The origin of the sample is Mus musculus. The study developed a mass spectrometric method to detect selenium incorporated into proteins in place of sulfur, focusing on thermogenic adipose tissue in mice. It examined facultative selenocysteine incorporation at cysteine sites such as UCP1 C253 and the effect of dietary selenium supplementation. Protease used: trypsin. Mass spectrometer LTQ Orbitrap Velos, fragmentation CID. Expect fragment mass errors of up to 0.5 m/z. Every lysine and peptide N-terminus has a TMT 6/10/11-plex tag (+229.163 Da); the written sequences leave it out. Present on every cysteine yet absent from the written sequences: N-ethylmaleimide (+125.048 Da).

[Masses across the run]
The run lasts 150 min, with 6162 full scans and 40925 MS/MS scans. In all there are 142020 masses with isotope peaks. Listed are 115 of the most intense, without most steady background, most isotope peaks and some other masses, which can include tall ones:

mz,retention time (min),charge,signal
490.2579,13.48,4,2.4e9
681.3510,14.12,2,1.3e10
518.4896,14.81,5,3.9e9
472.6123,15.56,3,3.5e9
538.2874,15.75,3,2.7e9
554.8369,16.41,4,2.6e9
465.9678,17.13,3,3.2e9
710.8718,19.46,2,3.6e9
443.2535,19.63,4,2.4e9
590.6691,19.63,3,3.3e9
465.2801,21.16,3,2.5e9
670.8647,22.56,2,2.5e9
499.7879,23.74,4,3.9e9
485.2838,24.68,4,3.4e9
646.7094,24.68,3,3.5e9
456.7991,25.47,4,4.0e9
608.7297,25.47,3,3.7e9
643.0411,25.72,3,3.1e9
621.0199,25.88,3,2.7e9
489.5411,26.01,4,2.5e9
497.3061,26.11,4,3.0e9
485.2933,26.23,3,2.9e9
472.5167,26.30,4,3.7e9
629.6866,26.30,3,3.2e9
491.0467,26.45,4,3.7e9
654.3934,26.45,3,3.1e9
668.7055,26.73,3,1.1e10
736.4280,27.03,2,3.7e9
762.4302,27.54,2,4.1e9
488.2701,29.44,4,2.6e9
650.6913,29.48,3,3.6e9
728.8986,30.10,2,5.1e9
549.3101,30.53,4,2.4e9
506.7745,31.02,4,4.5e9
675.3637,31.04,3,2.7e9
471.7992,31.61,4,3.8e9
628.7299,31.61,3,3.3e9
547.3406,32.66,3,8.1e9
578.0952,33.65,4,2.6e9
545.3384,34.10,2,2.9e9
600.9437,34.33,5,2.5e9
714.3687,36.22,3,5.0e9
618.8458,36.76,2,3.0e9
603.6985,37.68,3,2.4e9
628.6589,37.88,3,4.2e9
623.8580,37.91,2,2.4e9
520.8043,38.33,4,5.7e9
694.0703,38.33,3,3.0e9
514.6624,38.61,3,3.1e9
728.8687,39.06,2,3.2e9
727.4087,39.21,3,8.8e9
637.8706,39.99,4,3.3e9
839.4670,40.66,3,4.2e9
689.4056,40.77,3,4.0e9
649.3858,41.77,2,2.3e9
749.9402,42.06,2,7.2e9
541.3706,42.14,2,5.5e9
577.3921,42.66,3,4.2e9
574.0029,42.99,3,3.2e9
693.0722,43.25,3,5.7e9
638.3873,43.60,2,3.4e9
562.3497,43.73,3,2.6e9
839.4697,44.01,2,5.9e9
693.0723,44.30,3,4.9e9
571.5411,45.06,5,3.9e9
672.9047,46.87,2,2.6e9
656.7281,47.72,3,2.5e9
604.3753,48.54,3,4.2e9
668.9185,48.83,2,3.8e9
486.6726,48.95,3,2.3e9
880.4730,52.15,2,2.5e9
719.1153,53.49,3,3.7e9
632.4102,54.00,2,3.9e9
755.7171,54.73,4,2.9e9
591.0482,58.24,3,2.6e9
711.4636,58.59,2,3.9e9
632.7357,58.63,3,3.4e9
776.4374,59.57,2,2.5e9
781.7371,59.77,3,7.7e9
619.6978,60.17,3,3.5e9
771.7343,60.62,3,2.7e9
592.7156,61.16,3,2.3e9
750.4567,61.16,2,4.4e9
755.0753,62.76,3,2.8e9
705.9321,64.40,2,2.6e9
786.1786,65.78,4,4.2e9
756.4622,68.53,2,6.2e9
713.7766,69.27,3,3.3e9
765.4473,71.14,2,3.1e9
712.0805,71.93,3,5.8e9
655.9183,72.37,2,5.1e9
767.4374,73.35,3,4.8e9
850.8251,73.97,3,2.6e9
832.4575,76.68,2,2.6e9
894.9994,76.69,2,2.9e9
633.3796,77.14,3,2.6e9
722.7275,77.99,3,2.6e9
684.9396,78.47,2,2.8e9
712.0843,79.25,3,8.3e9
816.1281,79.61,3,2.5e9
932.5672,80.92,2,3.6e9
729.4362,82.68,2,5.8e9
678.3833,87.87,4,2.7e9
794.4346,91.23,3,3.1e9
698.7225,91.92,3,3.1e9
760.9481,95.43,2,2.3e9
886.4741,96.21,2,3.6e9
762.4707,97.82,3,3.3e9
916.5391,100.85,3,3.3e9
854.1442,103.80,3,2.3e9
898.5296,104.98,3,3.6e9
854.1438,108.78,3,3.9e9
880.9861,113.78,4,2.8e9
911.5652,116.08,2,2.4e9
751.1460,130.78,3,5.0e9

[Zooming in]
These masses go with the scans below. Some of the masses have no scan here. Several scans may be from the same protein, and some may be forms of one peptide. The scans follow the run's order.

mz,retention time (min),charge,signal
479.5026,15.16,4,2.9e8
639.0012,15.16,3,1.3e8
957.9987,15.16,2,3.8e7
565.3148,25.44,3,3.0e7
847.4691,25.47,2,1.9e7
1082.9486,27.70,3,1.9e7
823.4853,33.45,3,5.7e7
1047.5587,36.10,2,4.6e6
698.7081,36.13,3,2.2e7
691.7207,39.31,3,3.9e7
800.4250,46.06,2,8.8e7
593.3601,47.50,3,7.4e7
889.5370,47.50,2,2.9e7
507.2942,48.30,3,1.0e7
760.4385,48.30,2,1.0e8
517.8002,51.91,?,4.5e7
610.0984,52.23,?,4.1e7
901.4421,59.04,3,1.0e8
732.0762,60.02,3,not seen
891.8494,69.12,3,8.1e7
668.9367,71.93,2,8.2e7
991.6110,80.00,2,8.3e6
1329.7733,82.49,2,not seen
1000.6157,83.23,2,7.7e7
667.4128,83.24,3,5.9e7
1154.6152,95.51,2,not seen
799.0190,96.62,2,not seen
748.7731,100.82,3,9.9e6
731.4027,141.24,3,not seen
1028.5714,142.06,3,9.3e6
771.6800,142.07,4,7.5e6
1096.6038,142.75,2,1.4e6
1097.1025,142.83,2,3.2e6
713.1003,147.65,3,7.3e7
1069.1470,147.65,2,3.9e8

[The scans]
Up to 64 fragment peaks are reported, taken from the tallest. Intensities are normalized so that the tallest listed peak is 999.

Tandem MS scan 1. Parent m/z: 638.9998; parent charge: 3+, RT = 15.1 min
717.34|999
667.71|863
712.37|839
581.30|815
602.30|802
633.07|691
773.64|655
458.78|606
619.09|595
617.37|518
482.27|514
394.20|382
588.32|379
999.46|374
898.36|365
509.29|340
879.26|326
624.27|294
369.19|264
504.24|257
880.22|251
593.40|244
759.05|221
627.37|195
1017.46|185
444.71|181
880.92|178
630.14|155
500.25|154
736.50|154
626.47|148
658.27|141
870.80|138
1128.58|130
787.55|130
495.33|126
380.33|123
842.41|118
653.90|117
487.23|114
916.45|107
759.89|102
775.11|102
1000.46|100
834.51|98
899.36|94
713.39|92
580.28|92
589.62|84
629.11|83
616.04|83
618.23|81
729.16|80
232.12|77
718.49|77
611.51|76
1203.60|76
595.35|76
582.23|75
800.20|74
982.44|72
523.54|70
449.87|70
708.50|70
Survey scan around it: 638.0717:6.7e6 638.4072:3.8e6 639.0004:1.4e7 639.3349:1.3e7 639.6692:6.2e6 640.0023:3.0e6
First choice: RNSAEETWMVIHGR
Conf.: secure, 99%
Source protein: Cytochrome b5 type B (Cyb5b, Q9CQX2)
Peaks accounted for: 232.12 [y2+], 369.19 [y3+], 394.20 [b5++], 449.87 [y7++], 458.78 [b6++], 482.27 [y4+], 500.25 [b2+ or y8++], 509.29 [b7++], 581.30 [y5+], 582.23 [y5+ isotope], 593.40 [b8-H2O++], 602.30 [b8++], 633.07 [precursor-H2O+++], 658.27 [b4+], 667.71 [b9++], 712.37 [y6+], 713.39 [y6+ isotope], 717.34 [b10++], 773.64 [b11++], 842.41 [b12++], 870.80 [b13++], 898.36 [y7+], 916.45 [b6+], 982.44 [y8-NH3+], 999.46 [y8+], 1000.46 [y8+ isotope], 1017.46 [b7+], 1128.58 [y9+], 1203.60 [b8+]

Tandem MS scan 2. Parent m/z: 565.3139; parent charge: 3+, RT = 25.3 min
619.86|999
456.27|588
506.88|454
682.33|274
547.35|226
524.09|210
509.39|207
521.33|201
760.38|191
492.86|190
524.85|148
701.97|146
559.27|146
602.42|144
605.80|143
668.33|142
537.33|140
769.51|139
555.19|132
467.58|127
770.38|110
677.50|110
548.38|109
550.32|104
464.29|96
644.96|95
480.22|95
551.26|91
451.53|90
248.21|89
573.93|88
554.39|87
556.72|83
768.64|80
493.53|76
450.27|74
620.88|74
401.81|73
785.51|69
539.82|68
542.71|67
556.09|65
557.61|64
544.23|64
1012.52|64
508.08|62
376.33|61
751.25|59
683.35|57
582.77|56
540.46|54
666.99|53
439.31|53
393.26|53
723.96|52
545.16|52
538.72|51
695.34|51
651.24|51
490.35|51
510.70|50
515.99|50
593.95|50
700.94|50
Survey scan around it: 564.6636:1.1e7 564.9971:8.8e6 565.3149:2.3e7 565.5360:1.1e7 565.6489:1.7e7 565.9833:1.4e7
First choice: TREWPLPEPPSR
Conf.: secure, 99%
Source protein: Lipase maturation factor 1 (Lmf1, Q3U3R4)
Peaks accounted for: 401.81 [b4++], 439.31 [y4-NH3+], 450.27 [b5++], 456.27 [y4+], 506.88 [b6++], 539.82 [y9++], 555.19 [b7++], 619.86 [b8++], 668.33 [b9++], 682.33 [y6+ or y11++], 760.38 [b11++], 785.51 [b4-NH3+], 1012.52 [b6+]

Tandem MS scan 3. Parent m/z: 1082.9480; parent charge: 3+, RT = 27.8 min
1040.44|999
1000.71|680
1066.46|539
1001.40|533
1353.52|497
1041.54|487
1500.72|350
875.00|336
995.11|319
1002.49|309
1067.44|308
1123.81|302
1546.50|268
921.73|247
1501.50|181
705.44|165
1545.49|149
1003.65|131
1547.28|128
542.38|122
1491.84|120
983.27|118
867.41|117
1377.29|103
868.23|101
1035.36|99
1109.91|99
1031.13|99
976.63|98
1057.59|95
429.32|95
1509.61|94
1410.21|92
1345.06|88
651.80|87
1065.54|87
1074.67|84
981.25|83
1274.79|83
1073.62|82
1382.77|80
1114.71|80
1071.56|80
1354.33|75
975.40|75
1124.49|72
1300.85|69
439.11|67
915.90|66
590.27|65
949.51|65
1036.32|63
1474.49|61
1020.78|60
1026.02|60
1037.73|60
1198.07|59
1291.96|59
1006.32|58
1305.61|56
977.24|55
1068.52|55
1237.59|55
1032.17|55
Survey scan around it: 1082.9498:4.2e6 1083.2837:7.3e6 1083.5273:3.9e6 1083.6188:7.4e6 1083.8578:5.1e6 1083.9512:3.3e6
First choice: no reliable match

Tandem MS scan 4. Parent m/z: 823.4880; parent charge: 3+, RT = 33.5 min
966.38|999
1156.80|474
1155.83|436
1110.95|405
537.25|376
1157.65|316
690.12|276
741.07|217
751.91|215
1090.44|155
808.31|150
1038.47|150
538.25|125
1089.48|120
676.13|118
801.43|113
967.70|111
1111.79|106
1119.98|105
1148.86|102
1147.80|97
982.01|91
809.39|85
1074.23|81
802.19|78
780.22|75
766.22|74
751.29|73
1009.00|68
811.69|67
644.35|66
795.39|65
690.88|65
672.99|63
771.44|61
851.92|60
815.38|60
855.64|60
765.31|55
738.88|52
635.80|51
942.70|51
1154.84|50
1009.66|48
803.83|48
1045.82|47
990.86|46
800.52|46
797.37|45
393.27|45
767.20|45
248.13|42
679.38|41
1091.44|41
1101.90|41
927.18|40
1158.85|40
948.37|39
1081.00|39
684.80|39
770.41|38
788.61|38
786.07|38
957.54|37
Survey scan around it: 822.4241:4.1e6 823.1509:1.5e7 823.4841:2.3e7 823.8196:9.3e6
First choice: unassigned

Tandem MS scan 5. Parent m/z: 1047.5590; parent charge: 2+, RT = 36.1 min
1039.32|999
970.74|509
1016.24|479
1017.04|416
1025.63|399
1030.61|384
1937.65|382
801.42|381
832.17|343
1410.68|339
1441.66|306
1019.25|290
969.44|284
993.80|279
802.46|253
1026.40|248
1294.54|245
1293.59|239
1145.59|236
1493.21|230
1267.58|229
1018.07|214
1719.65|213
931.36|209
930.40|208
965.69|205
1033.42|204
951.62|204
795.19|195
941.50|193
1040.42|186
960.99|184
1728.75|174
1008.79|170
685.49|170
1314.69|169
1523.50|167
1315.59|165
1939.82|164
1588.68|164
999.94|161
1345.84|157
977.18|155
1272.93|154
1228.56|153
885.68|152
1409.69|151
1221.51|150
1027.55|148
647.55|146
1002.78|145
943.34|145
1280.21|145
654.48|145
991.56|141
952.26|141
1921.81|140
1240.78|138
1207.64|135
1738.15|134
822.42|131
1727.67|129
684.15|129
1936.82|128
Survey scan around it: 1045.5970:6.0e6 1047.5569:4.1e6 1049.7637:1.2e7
First choice: HGFNHQTLEFFMK
Conf.: secure, 99%
Source protein: CAAX prenyl protease 1 homolog (Zmpste24, Q80W54)
Peaks accounted for: 654.48 [y3+], 685.49 [b4+], 801.42 [y4+], 802.46 [y4+ isotope], 822.42 [b5+], 930.40 [y5+], 1033.42 [b7-H2O+], 1039.32 [precursor-NH3++], 1293.59 [b9+], 1409.69 [y9+], 1523.50 [y10+], 1727.67 [y12+]

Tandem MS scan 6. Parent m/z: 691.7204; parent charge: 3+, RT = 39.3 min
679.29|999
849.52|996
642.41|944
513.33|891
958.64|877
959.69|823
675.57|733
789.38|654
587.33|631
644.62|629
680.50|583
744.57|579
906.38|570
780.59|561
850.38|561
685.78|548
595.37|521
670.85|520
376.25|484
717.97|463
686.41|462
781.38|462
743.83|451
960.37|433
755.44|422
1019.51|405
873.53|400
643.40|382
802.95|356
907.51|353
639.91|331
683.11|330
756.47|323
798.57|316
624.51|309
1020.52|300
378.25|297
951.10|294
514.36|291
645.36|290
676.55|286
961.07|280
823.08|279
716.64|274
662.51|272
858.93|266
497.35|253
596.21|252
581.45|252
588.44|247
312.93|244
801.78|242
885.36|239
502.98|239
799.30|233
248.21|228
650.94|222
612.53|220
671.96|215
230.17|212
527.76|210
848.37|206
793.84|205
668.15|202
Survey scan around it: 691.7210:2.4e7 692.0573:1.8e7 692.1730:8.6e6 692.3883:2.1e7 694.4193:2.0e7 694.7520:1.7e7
First choice: IEDVYGLNGQIEHK
Conf.: secure, 99%
Source protein: Lipid droplet-associated hydrolase (Ldah, A0AAR0Q0P9)
Peaks accounted for: 376.25 [y1+], 378.25 [y4++], 513.33 [y2+], 514.36 [y2+ isotope], 527.76 [y7++], 587.33 [b3+], 588.44 [b3+ isotope], 642.41 [y3+], 643.40 [y3+ isotope], 650.94 [b10-H2O++], 685.78 [precursor-H2O+++], 686.41 [b4+], 716.64 [b11++], 743.83 [y11++], 755.44 [y4+], 801.78 [y12++], 849.52 [b13++ or b5+], 906.38 [b6+], 907.51 [b6+ isotope], 1019.51 [b7+], 1020.52 [b7+ isotope]

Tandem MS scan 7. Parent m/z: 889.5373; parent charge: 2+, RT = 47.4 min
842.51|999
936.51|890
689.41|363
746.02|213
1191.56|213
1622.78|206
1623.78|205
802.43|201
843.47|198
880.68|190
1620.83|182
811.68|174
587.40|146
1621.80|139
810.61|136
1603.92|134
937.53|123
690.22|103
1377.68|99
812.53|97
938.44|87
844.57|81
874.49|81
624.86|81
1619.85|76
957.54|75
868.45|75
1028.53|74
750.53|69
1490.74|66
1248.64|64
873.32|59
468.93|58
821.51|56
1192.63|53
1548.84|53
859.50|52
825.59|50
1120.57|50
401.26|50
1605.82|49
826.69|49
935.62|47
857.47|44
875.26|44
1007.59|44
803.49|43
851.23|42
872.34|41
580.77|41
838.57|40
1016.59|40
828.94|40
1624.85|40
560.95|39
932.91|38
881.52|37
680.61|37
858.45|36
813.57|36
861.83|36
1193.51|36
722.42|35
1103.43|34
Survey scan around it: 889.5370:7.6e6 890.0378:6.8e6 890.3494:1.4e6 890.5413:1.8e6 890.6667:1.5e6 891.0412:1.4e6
First choice: KYADALQEIIR
Conf.: secure, 99%
Source protein: Sulfide:quinone oxidoreductase, mitochondrial (Sqor, Q9R112)
Peaks accounted for: 401.26 [y3+], 587.40 [b1+], 624.86 [b7++], 689.41 [b8++], 722.42 [a2+], 746.02 [b9++], 750.53 [b2+], 802.43 [b10++], 821.51 [b3+], 842.51 [y7+], 843.47 [y7+ isotope], 880.68 [precursor-H2O++], 936.51 [b4+], 937.53 [b4+ isotope], 957.54 [y8+], 1007.59 [b5+], 1028.53 [y9+], 1120.57 [b6+], 1191.56 [y10+], 1192.63 [y10+ isotope], 1248.64 [b7+], 1377.68 [b8+], 1490.74 [b9+], 1603.92 [b10+]

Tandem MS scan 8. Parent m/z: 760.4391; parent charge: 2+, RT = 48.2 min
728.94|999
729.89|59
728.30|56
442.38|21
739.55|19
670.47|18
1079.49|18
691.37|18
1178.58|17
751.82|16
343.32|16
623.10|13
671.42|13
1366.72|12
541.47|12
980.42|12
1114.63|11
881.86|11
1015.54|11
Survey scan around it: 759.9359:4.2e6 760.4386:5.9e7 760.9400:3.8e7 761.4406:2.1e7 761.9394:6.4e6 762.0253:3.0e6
First choice: LVVECVM(ox)K
Conf.: probable, 90%
Source protein: Fatty acid-binding protein, adipocyte (Fabp4, P04117)
Peaks accounted for: 343.32 [b1+], 442.38 [b2+], 541.47 [b3+], 670.47 [b4+]

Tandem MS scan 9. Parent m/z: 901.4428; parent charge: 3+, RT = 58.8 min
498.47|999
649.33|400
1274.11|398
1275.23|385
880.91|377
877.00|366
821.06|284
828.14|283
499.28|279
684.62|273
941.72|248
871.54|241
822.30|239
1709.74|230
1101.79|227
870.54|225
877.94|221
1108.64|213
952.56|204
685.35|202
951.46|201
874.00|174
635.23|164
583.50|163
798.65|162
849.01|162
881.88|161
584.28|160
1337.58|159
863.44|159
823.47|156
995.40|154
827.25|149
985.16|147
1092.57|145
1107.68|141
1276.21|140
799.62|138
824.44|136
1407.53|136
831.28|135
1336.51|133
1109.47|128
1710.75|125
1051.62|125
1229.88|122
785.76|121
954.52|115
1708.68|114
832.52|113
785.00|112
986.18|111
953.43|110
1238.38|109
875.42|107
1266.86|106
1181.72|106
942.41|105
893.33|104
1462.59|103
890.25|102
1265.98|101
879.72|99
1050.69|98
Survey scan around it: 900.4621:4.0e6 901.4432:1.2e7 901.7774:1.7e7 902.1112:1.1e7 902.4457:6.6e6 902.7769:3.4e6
First choice: none found

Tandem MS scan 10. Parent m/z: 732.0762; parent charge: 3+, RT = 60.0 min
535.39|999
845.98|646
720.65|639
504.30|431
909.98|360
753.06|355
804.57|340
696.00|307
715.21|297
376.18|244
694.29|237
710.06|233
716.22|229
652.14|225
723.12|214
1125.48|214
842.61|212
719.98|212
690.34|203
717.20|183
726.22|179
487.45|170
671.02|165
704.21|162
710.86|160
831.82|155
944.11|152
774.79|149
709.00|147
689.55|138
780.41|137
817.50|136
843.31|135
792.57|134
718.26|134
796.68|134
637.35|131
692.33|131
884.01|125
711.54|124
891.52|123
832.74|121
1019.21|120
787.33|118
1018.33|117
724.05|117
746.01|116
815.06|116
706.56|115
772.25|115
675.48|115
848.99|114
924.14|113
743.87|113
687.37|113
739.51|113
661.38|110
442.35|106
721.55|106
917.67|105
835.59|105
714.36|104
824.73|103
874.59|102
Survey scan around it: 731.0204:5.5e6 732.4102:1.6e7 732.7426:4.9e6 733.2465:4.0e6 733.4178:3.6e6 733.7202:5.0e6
First choice: RLEALAADFSSNWQK
Conf.: secure, 99%
Source protein: SUN domain-containing protein 2 (Sun2, Q8BJS4)
Peaks accounted for: 376.18 [y1+], 442.35 [b6++], 504.30 [y2+], 535.39 [b8++], 690.34 [y3+], 692.33 [y10++], 696.00 [b11++], 726.22 [precursor-H2O+++], 753.06 [b12++], 787.33 [y4-NH3+], 804.57 [y4+], 845.98 [b13++], 891.52 [y5+], 909.98 [b14++], 1125.48 [y7+]

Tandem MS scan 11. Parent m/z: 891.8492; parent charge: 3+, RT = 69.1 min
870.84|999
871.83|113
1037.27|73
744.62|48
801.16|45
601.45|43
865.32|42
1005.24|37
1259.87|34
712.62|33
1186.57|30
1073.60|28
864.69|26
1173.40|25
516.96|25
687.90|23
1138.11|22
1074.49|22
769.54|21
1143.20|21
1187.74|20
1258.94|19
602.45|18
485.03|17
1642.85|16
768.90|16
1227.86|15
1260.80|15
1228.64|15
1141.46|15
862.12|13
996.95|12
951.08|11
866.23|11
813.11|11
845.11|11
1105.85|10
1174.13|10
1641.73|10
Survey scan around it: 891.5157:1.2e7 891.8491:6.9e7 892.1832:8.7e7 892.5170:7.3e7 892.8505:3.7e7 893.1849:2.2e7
First choice: VAGM(ox)AKPNMIISVNGDLVTIR
Conf.: favoured, 80%
Other possibilities: VAGMAKPNM(ox)IISVNGDLVTIR (outside chance, 10%)
The peaks do not settle the modification site.
Source protein: Fatty acid-binding protein, adipocyte (Fabp4, P04117)
Fragments explained for the leading candidate: 516.96 [b6++], 601.45 [y5+], 602.45 [y5+ isotope], 687.90 [b9++], 744.62 [b10++], 801.16 [b11++], 1037.27 [b16++], 1073.60 [y10+], 1074.49 [y10+ isotope], 1138.11 [y19++], 1143.20 [b18++], 1173.40 [y20++], 1186.57 [y11+], 1187.74 [y11+ isotope]

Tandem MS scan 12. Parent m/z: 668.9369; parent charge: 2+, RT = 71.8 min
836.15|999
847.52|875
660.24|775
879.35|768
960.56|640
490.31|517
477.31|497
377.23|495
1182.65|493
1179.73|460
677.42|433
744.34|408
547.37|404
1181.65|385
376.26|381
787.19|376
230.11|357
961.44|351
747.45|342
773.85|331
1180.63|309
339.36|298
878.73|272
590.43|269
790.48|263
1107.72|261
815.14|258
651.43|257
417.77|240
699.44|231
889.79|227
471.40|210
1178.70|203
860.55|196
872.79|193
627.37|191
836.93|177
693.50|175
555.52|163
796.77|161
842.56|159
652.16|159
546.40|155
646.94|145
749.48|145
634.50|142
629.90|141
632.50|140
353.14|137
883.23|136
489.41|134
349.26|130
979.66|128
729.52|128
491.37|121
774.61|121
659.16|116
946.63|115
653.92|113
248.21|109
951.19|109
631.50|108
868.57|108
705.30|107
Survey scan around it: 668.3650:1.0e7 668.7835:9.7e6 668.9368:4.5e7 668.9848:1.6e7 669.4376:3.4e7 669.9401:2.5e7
First choice: FLGLSLTK
Conf.: secure, 99%
Source protein: Cis-aconitate decarboxylase (Acod1, P54987)
Peaks accounted for: 339.36 [y4++], 349.26 [a1+], 376.26 [y1+], 377.23 [b1+], 477.31 [y2+], 490.31 [b2+], 491.37 [b2+ isotope], 547.37 [b3+], 590.43 [y3+], 660.24 [precursor-H2O++], 677.42 [y4+], 729.52 [b5-H2O+], 747.45 [b5+], 790.48 [y5+], 842.56 [b6-H2O+], 847.52 [y6+], 860.55 [b6+], 960.56 [y7+], 961.44 [y7+ isotope]

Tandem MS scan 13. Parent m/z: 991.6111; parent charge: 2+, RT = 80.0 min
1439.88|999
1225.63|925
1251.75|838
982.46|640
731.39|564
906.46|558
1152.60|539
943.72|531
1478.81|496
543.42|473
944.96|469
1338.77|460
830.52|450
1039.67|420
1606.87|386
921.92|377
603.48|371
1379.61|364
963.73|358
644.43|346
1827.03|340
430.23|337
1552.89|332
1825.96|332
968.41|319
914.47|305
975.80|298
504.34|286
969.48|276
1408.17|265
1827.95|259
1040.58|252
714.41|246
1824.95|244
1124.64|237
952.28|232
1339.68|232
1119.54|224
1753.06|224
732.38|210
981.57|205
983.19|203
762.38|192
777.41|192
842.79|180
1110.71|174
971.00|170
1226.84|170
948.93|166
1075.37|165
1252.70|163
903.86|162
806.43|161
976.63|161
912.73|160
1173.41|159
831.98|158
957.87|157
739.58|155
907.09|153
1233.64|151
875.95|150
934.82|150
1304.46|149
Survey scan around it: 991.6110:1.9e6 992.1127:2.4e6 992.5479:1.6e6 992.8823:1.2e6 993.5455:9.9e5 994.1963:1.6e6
First choice: SIITLD(-h2o)GGALVQVQK
Conf.: favoured, 65%
Other possibilities: something unlisted (outside chance, 35%)
Source protein: Fatty acid-binding protein, adipocyte (Fabp4, P04117), if the peptide is right
Peaks accounted for: 430.23 [b2+], 504.34 [y2+], 543.42 [b3+], 603.48 [y3+], 644.43 [b4+], 714.41 [y4-NH3+], 731.39 [y4+], 732.38 [y4+ isotope], 739.58 [b5-H2O+], 777.41 [y13++], 830.52 [y5+], 943.72 [y6+], 968.41 [b8+], 982.46 [precursor-H2O++], 1039.67 [b9+], 1040.58 [b9+ isotope], 1124.64 [a10+], 1152.60 [b10+], 1225.63 [y10+], 1233.64 [b11-H2O+], 1251.75 [b11+], 1252.70 [b11+ isotope], 1338.77 [y11+], 1339.68 [y11+ isotope], 1379.61 [b12+], 1439.88 [y12+], 1478.81 [b13+], 1552.89 [y13+], 1606.87 [b14+]

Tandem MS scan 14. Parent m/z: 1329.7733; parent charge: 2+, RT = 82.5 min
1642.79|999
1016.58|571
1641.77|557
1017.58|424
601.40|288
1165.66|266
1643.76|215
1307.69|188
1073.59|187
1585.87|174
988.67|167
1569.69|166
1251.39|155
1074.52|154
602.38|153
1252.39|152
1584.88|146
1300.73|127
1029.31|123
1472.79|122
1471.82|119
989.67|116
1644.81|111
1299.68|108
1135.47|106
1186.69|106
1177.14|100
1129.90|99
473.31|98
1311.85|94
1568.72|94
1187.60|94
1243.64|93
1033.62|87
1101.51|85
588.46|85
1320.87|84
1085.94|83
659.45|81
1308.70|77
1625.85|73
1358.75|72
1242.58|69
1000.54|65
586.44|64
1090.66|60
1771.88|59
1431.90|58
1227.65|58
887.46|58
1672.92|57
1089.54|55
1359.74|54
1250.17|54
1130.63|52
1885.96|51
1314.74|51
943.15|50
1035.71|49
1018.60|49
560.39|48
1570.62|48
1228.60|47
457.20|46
First choice: VAGMAKPNMIISVN(deam)GDLVTIR
Conf.: uncertain, 50%
Other possibilities: VAGMAKPN(deam)MIISVNGDLVTIR (outside chance, 30%); VAGMAKPNMIISVNGDLVTIR isolated at M+1 (outside chance, 5%)
Deamidation and a 13C precursor both add about 1 Da.
Source protein: Fatty acid-binding protein, adipocyte (Fabp4, P04117)
Fragments explained for the leading candidate: 457.20 [b3+], 560.39 [a4+], 588.46 [b4+], 601.40 [y5+], 602.38 [y5+ isotope], 659.45 [b5+], 988.67 [a6+], 1000.54 [y16++], 1016.58 [b6+], 1017.58 [b6+ isotope], 1074.52 [y10+], 1101.51 [y18++], 1165.66 [y20++], 1187.60 [y11+], 1227.65 [b8+], 1228.60 [b8+ isotope], 1300.73 [y12+], 1320.87 [precursor-H2O++], 1358.75 [b9+], 1359.74 [b9+ isotope], 1431.90 [y13+], 1471.82 [b10+], 1472.79 [b10+ isotope], 1584.88 [b11+], 1585.87 [b11+ isotope], 1625.85 [y15-NH3+], 1642.79 [y15+], 1643.76 [y15+ isotope], 1885.96 [b14+]

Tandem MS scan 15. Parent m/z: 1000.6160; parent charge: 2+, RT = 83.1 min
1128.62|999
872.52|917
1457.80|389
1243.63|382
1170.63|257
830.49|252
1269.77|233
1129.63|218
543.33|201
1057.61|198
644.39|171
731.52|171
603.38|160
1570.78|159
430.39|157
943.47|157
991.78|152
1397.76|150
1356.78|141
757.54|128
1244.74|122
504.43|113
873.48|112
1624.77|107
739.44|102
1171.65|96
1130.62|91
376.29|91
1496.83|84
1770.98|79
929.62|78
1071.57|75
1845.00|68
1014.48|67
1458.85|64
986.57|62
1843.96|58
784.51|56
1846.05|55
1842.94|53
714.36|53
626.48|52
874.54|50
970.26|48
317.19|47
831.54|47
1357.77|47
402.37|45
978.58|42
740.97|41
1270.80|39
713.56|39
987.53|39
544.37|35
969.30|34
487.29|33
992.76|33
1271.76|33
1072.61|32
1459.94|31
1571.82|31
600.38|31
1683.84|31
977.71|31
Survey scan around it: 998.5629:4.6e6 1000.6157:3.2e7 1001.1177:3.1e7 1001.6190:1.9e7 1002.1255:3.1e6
First choice: SIITLDGGALVQVQK
Conf.: secure, 99%
Source protein: Fatty acid-binding protein, adipocyte (Fabp4, P04117)
Peaks accounted for: 317.19 [b1+], 376.29 [y1+], 402.37 [a2+], 430.39 [b2+], 487.29 [y2-NH3+], 504.43 [y2+], 543.33 [b3+], 544.37 [b3+ isotope], 603.38 [y3+], 626.48 [b4-H2O+], 644.39 [b4+], 713.56 [y4-H2O+], 714.36 [y4-NH3+], 731.52 [y4+], 739.44 [b5-H2O+], 757.54 [b5+], 830.49 [y5+], 831.54 [y5+ isotope], 872.52 [b6+], 873.48 [b6+ isotope], 929.62 [b7+], 943.47 [y6+], 986.57 [b8+], 987.53 [b8+ isotope], 991.78 [precursor-H2O++], 1014.48 [y7+], 1057.61 [b9+], 1071.57 [y8+], 1072.61 [y8+ isotope], 1128.62 [y9+], 1129.63 [y9+ isotope], 1170.63 [b10+], 1171.65 [b10+ isotope], 1243.63 [y10+], 1244.74 [y10+ isotope], 1269.77 [b11+], 1270.80 [b11+ isotope], 1356.78 [y11+], 1357.77 [y11+ isotope], 1397.76 [b12+], 1457.80 [y12+], 1458.85 [y12+ isotope], 1496.83 [b13+], 1570.78 [y13+], 1571.82 [y13+ isotope], 1624.77 [b14+]

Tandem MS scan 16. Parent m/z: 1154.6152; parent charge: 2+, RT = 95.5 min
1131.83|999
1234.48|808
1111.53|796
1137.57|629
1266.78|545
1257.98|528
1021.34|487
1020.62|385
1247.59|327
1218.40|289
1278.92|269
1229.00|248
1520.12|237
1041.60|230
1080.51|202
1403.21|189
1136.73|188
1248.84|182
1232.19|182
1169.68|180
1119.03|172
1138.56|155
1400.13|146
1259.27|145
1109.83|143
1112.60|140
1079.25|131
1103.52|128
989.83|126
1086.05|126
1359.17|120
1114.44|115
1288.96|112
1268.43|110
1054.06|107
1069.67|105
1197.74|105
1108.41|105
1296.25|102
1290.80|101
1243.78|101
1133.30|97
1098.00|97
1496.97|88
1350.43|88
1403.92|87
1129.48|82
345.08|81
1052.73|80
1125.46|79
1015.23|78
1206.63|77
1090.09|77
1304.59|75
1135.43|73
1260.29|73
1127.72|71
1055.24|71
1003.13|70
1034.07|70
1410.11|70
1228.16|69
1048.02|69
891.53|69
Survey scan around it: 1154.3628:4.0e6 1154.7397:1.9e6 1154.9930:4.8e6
First choice: unknown

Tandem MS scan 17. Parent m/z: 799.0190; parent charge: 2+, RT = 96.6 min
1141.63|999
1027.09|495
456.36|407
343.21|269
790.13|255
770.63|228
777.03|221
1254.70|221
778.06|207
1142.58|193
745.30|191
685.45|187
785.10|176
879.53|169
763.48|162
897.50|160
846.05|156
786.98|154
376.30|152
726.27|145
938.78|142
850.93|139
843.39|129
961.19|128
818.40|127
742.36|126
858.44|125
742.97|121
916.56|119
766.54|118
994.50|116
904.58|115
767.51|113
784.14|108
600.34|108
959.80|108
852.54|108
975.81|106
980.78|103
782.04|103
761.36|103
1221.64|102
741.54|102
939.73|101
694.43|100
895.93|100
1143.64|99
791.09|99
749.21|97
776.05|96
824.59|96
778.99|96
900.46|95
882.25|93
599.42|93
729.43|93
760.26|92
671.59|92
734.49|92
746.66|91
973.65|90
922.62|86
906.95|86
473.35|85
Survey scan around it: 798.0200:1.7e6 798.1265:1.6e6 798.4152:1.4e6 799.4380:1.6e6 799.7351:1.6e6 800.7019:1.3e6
First choice: IIPWIQQLK
Conf.: secure, 98%
Source protein: Mediator of RNA polymerase II transcription subunit 14 (Med14, A2ABV5)
Peaks accounted for: 343.21 [b1+], 376.30 [y1+], 456.36 [b2+], 599.42 [y3-H2O+], 600.34 [y3-NH3+], 745.30 [y4+], 790.13 [precursor-H2O++], 852.54 [b5+], 858.44 [y5+], 1141.63 [y7+], 1142.58 [y7+ isotope], 1221.64 [b8+], 1254.70 [y8+]

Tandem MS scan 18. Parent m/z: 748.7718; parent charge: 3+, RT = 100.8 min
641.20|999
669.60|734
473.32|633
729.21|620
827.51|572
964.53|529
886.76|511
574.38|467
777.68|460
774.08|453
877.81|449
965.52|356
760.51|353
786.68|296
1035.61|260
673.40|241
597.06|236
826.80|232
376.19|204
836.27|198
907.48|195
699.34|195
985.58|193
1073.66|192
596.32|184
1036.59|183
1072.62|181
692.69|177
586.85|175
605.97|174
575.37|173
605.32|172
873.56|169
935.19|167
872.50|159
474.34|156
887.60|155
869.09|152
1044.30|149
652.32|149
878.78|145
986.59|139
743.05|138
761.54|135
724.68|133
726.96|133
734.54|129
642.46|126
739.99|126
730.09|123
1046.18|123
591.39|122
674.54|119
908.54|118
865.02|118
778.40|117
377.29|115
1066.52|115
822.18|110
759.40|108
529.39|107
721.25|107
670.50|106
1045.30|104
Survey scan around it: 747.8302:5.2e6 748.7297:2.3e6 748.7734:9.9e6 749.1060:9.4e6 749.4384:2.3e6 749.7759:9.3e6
First choice: FPVWIISHAGFSVTPK
Conf.: secure, 99%
Source protein: Lipid droplet-associated hydrolase (Ldah, A0AAR0Q0P9)
Peaks accounted for: 376.19 [y1+], 473.32 [y2+], 574.38 [y3+], 575.37 [y3+ isotope], 586.85 [y9++], 605.32 [b8++], 641.20 [b9++], 669.60 [b10++], 673.40 [y4+], 674.54 [y4+ isotope], 759.40 [b4+], 760.51 [y5+], 761.54 [y5+ isotope], 786.68 [b12++], 872.50 [b5+], 886.76 [b14++], 907.48 [y6+], 908.54 [y6+ isotope], 935.19 [b15++], 964.53 [y7+], 965.52 [y7+ isotope], 985.58 [b6+], 986.59 [b6+ isotope], 1035.61 [y8+], 1036.59 [y8+ isotope], 1072.62 [b7+]

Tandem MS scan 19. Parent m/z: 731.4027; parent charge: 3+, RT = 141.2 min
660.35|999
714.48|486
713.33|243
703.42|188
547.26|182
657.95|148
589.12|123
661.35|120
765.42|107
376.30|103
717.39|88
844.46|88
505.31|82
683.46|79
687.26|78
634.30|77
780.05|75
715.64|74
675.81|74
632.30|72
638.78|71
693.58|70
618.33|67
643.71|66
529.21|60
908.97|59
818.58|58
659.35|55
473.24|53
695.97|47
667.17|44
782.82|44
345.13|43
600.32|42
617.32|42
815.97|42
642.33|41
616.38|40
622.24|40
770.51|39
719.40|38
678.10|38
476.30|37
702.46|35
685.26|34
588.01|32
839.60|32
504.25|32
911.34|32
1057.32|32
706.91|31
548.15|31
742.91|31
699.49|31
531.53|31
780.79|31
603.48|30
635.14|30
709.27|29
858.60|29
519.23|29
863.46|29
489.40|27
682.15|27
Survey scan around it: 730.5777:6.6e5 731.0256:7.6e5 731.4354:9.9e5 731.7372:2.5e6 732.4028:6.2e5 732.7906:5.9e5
First choice: QVLLCFQQLMEEK
Conf.: probable, 90%
Source protein: Thymidylate kinase (Dtymk, P97930)
Peaks accounted for: 376.30 [y1+], 505.31 [y2+], 616.38 [y3-H2O+], 617.32 [y3-NH3+], 634.30 [y3+], 635.14 [y3+ isotope], 657.95 [b8++], 683.46 [b4+], 714.48 [b9++], 765.42 [y4+], 844.46 [b11++]

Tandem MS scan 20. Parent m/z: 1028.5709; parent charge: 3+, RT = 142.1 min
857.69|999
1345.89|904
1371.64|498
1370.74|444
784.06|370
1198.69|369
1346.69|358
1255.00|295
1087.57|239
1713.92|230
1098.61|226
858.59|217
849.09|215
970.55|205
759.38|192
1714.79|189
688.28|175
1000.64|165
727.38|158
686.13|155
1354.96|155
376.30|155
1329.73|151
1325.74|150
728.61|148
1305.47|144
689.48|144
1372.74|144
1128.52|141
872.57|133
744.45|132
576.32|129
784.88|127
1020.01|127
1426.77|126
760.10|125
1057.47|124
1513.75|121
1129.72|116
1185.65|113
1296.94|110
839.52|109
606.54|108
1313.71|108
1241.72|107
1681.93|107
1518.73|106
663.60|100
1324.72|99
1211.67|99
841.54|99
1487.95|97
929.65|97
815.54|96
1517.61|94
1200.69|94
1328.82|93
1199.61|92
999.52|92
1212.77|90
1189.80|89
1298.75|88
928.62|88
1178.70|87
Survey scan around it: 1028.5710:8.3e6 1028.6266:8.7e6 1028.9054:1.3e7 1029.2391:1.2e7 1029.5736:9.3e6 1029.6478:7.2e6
First choice: LSQESPQVLLNQFPCENLLTVK
Conf.: secure, 99%
Source protein: Tubulin--tyrosine ligase-like protein 12 (Ttll12, Q3UDE2)
Peaks accounted for: 376.30 [y1+], 576.32 [y3+], 686.13 [y9++], 759.38 [y10++], 784.06 [b12++], 857.69 [b13++], 999.52 [b7+], 1020.01 [b15++], 1098.61 [b8+], 1211.67 [b9+], 1212.77 [b9+ isotope], 1305.47 [b20++], 1324.72 [b10+], 1345.89 [b21-H2O++], 1354.96 [b21++], 1370.74 [y9+], 1371.64 [y21++], 1517.61 [y10+], 1518.73 [y10+ isotope], 1713.92 [b13+], 1714.79 [b13+ isotope]

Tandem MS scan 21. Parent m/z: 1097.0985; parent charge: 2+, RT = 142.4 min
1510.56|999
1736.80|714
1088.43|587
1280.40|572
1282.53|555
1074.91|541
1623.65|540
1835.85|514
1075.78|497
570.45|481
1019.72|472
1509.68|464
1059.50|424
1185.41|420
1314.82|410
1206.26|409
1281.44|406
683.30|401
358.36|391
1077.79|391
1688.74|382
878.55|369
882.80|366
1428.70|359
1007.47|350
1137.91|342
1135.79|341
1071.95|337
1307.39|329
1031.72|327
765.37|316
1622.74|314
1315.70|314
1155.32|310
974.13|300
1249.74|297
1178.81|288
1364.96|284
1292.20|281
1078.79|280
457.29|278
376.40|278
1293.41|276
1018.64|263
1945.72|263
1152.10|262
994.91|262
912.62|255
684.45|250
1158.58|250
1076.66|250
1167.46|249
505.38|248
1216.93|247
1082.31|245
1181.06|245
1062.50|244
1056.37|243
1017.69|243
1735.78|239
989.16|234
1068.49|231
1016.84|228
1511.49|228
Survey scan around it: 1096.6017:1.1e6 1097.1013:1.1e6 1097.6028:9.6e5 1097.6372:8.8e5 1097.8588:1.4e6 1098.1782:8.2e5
Compared with scan 19, this peptide measures about 1.00 Da heavier. Recurring here: scan 19's b4+, y2+ and y4+.
First choice: QVLLCFQQ(deam)LMEEK
Conf.: probable, 90%
Source protein: Thymidylate kinase (Dtymk, P97930)
Peaks accounted for: 457.29 [b2+], 505.38 [y2+], 683.30 [b4+], 765.37 [y4+], 878.55 [y5+], 1007.47 [y6+], 1158.58 [a7+], 1282.53 [y8+], 1428.70 [b9+], 1510.56 [y9+], 1511.49 [y9+ isotope], 1623.65 [y10+], 1688.74 [b11+], 1736.80 [y11+], 1835.85 [y12+]

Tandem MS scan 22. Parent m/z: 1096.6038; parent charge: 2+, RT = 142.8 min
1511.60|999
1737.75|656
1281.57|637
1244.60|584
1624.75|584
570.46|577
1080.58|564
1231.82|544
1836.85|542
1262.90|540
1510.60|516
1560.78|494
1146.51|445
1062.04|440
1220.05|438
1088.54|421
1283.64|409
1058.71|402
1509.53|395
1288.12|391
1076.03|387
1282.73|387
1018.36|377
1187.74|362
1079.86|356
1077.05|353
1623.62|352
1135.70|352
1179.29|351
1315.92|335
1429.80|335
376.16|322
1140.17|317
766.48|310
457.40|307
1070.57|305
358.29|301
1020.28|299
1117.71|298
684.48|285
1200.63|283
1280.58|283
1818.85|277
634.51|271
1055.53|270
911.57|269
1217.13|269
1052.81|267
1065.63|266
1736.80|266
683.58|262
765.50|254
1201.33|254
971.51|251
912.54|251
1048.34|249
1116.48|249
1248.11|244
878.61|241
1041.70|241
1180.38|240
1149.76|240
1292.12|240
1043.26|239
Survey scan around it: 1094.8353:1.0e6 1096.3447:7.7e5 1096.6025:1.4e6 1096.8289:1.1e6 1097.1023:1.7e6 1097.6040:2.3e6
The same neutral mass as scan 19, at another charge, but 2 min later. Shared peaks include that scan's b4+, y1+, y3+ and y4+.
First choice: QVLLCFQQLMEEK
Conf.: secure, 99%
Source protein: Thymidylate kinase (Dtymk, P97930)
Peaks accounted for: 358.29 [b1+], 376.16 [y1+], 457.40 [b2+], 570.46 [b3+], 634.51 [y3+], 683.58 [b4+], 765.50 [y4+], 878.61 [y5+], 911.57 [b5+], 1041.70 [b6-NH3+], 1058.71 [b6+], 1116.48 [y7-H2O+], 1117.71 [y7-NH3+], 1281.57 [y8+], 1282.73 [y8+ isotope], 1509.53 [y9+]

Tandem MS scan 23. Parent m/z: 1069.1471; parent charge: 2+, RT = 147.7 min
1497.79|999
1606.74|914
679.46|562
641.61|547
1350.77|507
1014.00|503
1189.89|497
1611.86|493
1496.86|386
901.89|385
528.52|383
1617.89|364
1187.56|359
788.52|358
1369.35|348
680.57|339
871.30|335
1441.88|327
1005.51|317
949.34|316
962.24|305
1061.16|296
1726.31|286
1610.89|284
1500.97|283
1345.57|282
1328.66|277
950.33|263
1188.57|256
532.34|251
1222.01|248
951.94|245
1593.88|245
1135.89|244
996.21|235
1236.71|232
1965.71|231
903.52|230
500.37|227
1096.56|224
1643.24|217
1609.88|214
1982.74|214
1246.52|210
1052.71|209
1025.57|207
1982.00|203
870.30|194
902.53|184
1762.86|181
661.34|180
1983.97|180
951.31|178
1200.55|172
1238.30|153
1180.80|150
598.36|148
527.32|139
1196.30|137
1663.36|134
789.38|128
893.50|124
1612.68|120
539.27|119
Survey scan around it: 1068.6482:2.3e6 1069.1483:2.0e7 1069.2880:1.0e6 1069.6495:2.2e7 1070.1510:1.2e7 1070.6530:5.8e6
First choice: ANIIFNTALGTIFGVK
Conf.: secure, 99%
Source protein: Sulfide:quinone oxidoreductase, mitochondrial (Sqor, Q9R112)
Peaks accounted for: 500.37 [a3+], 528.52 [b3+], 532.34 [y3+], 641.61 [b4+], 661.34 [y4-H2O+], 679.46 [y4+], 788.52 [b5+], 789.38 [b5+ isotope], 893.50 [y6+], 902.53 [b6+], 1187.56 [b9+], 1188.57 [b9+ isotope], 1328.66 [b11-NH3+], 1345.57 [b11+], 1441.88 [b12-NH3+], 1496.86 [y12+], 1609.88 [y13+]

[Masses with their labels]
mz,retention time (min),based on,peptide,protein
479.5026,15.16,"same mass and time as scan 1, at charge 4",RNSAEETWMVIHGR,Cyb5b
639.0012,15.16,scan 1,RNSAEETWMVIHGR,Cyb5b
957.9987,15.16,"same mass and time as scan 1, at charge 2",RNSAEETWMVIHGR,Cyb5b
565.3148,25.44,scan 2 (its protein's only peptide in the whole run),TREWPLPEPPSR,Lmf1 (rests on one peptide)
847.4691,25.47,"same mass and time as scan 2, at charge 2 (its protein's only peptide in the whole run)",TREWPLPEPPSR,Lmf1 (rests on one peptide)
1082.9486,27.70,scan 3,not assigned,-
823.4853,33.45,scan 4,not assigned,-
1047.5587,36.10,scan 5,HGFNHQTLEFFMK,Zmpste24
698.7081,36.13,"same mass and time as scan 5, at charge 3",HGFNHQTLEFFMK,Zmpste24
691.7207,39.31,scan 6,IEDVYGLNGQIEHK,Ldah
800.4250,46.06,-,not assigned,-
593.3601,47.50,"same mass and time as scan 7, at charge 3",KYADALQEIIR,Sqor
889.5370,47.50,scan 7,KYADALQEIIR,Sqor
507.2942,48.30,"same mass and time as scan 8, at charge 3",LVVECVM(ox)K,Fabp4
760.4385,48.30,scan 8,LVVECVM(ox)K,Fabp4
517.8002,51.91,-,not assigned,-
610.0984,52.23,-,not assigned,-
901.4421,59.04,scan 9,not assigned,-
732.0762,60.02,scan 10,RLEALAADFSSNWQK,Sun2
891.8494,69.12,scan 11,VAGM(ox)AKPNMIISVNGDLVTIR (site uncertain),Fabp4
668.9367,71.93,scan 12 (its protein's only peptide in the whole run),FLGLSLTK,Acod1 (rests on one peptide)
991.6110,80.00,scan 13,SIITLD(-h2o)GGALVQVQK (uncertain),"Fabp4, if the peptide is right"
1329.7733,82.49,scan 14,VAGMAKPNMIISVN(deam)GDLVTIR (uncertain),Fabp4
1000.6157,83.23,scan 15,SIITLDGGALVQVQK,Fabp4
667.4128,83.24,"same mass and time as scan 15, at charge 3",SIITLDGGALVQVQK,Fabp4
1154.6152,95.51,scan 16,not assigned,-
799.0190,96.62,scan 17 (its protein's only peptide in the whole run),IIPWIQQLK,Med14 (rests on one peptide)
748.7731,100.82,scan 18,FPVWIISHAGFSVTPK,Ldah
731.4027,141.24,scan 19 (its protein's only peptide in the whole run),QVLLCFQQLMEEK,Dtymk (rests on one peptide)
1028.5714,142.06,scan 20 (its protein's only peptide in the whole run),LSQESPQVLLNQFPCENLLTVK,Ttll12 (rests on one peptide)
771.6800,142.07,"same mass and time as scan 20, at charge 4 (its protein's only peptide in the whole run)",LSQESPQVLLNQFPCENLLTVK,Ttll12 (rests on one peptide)
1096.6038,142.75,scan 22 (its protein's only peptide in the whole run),QVLLCFQQLMEEK,Dtymk (rests on one peptide)
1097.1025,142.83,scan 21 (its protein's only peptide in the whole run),QVLLCFQQ(deam)LMEEK,Dtymk (rests on one peptide)
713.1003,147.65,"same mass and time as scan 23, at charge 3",ANIIFNTALGTIFGVK,Sqor
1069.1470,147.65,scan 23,ANIIFNTALGTIFGVK,Sqor

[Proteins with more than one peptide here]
- Scans 6 and 18: 2 peptides of Lipid droplet-associated hydrolase (Ldah, A0AAR0Q0P9). These scans cover residues 75-90 and 107-120 of its 326 residues.
- Scans 7 and 23: 2 peptides of Sulfide:quinone oxidoreductase, mitochondrial (Sqor, Q9R112). These scans cover residues 225-251 of its 450 residues.
- Scans 8, 11, 14 and 15: 3 peptides of Fatty acid-binding protein, adipocyte (Fabp4, P04117). These scans cover residues 33-53, 83-97 and 114-121 of its 132 residues. Scan 13 may belong here too.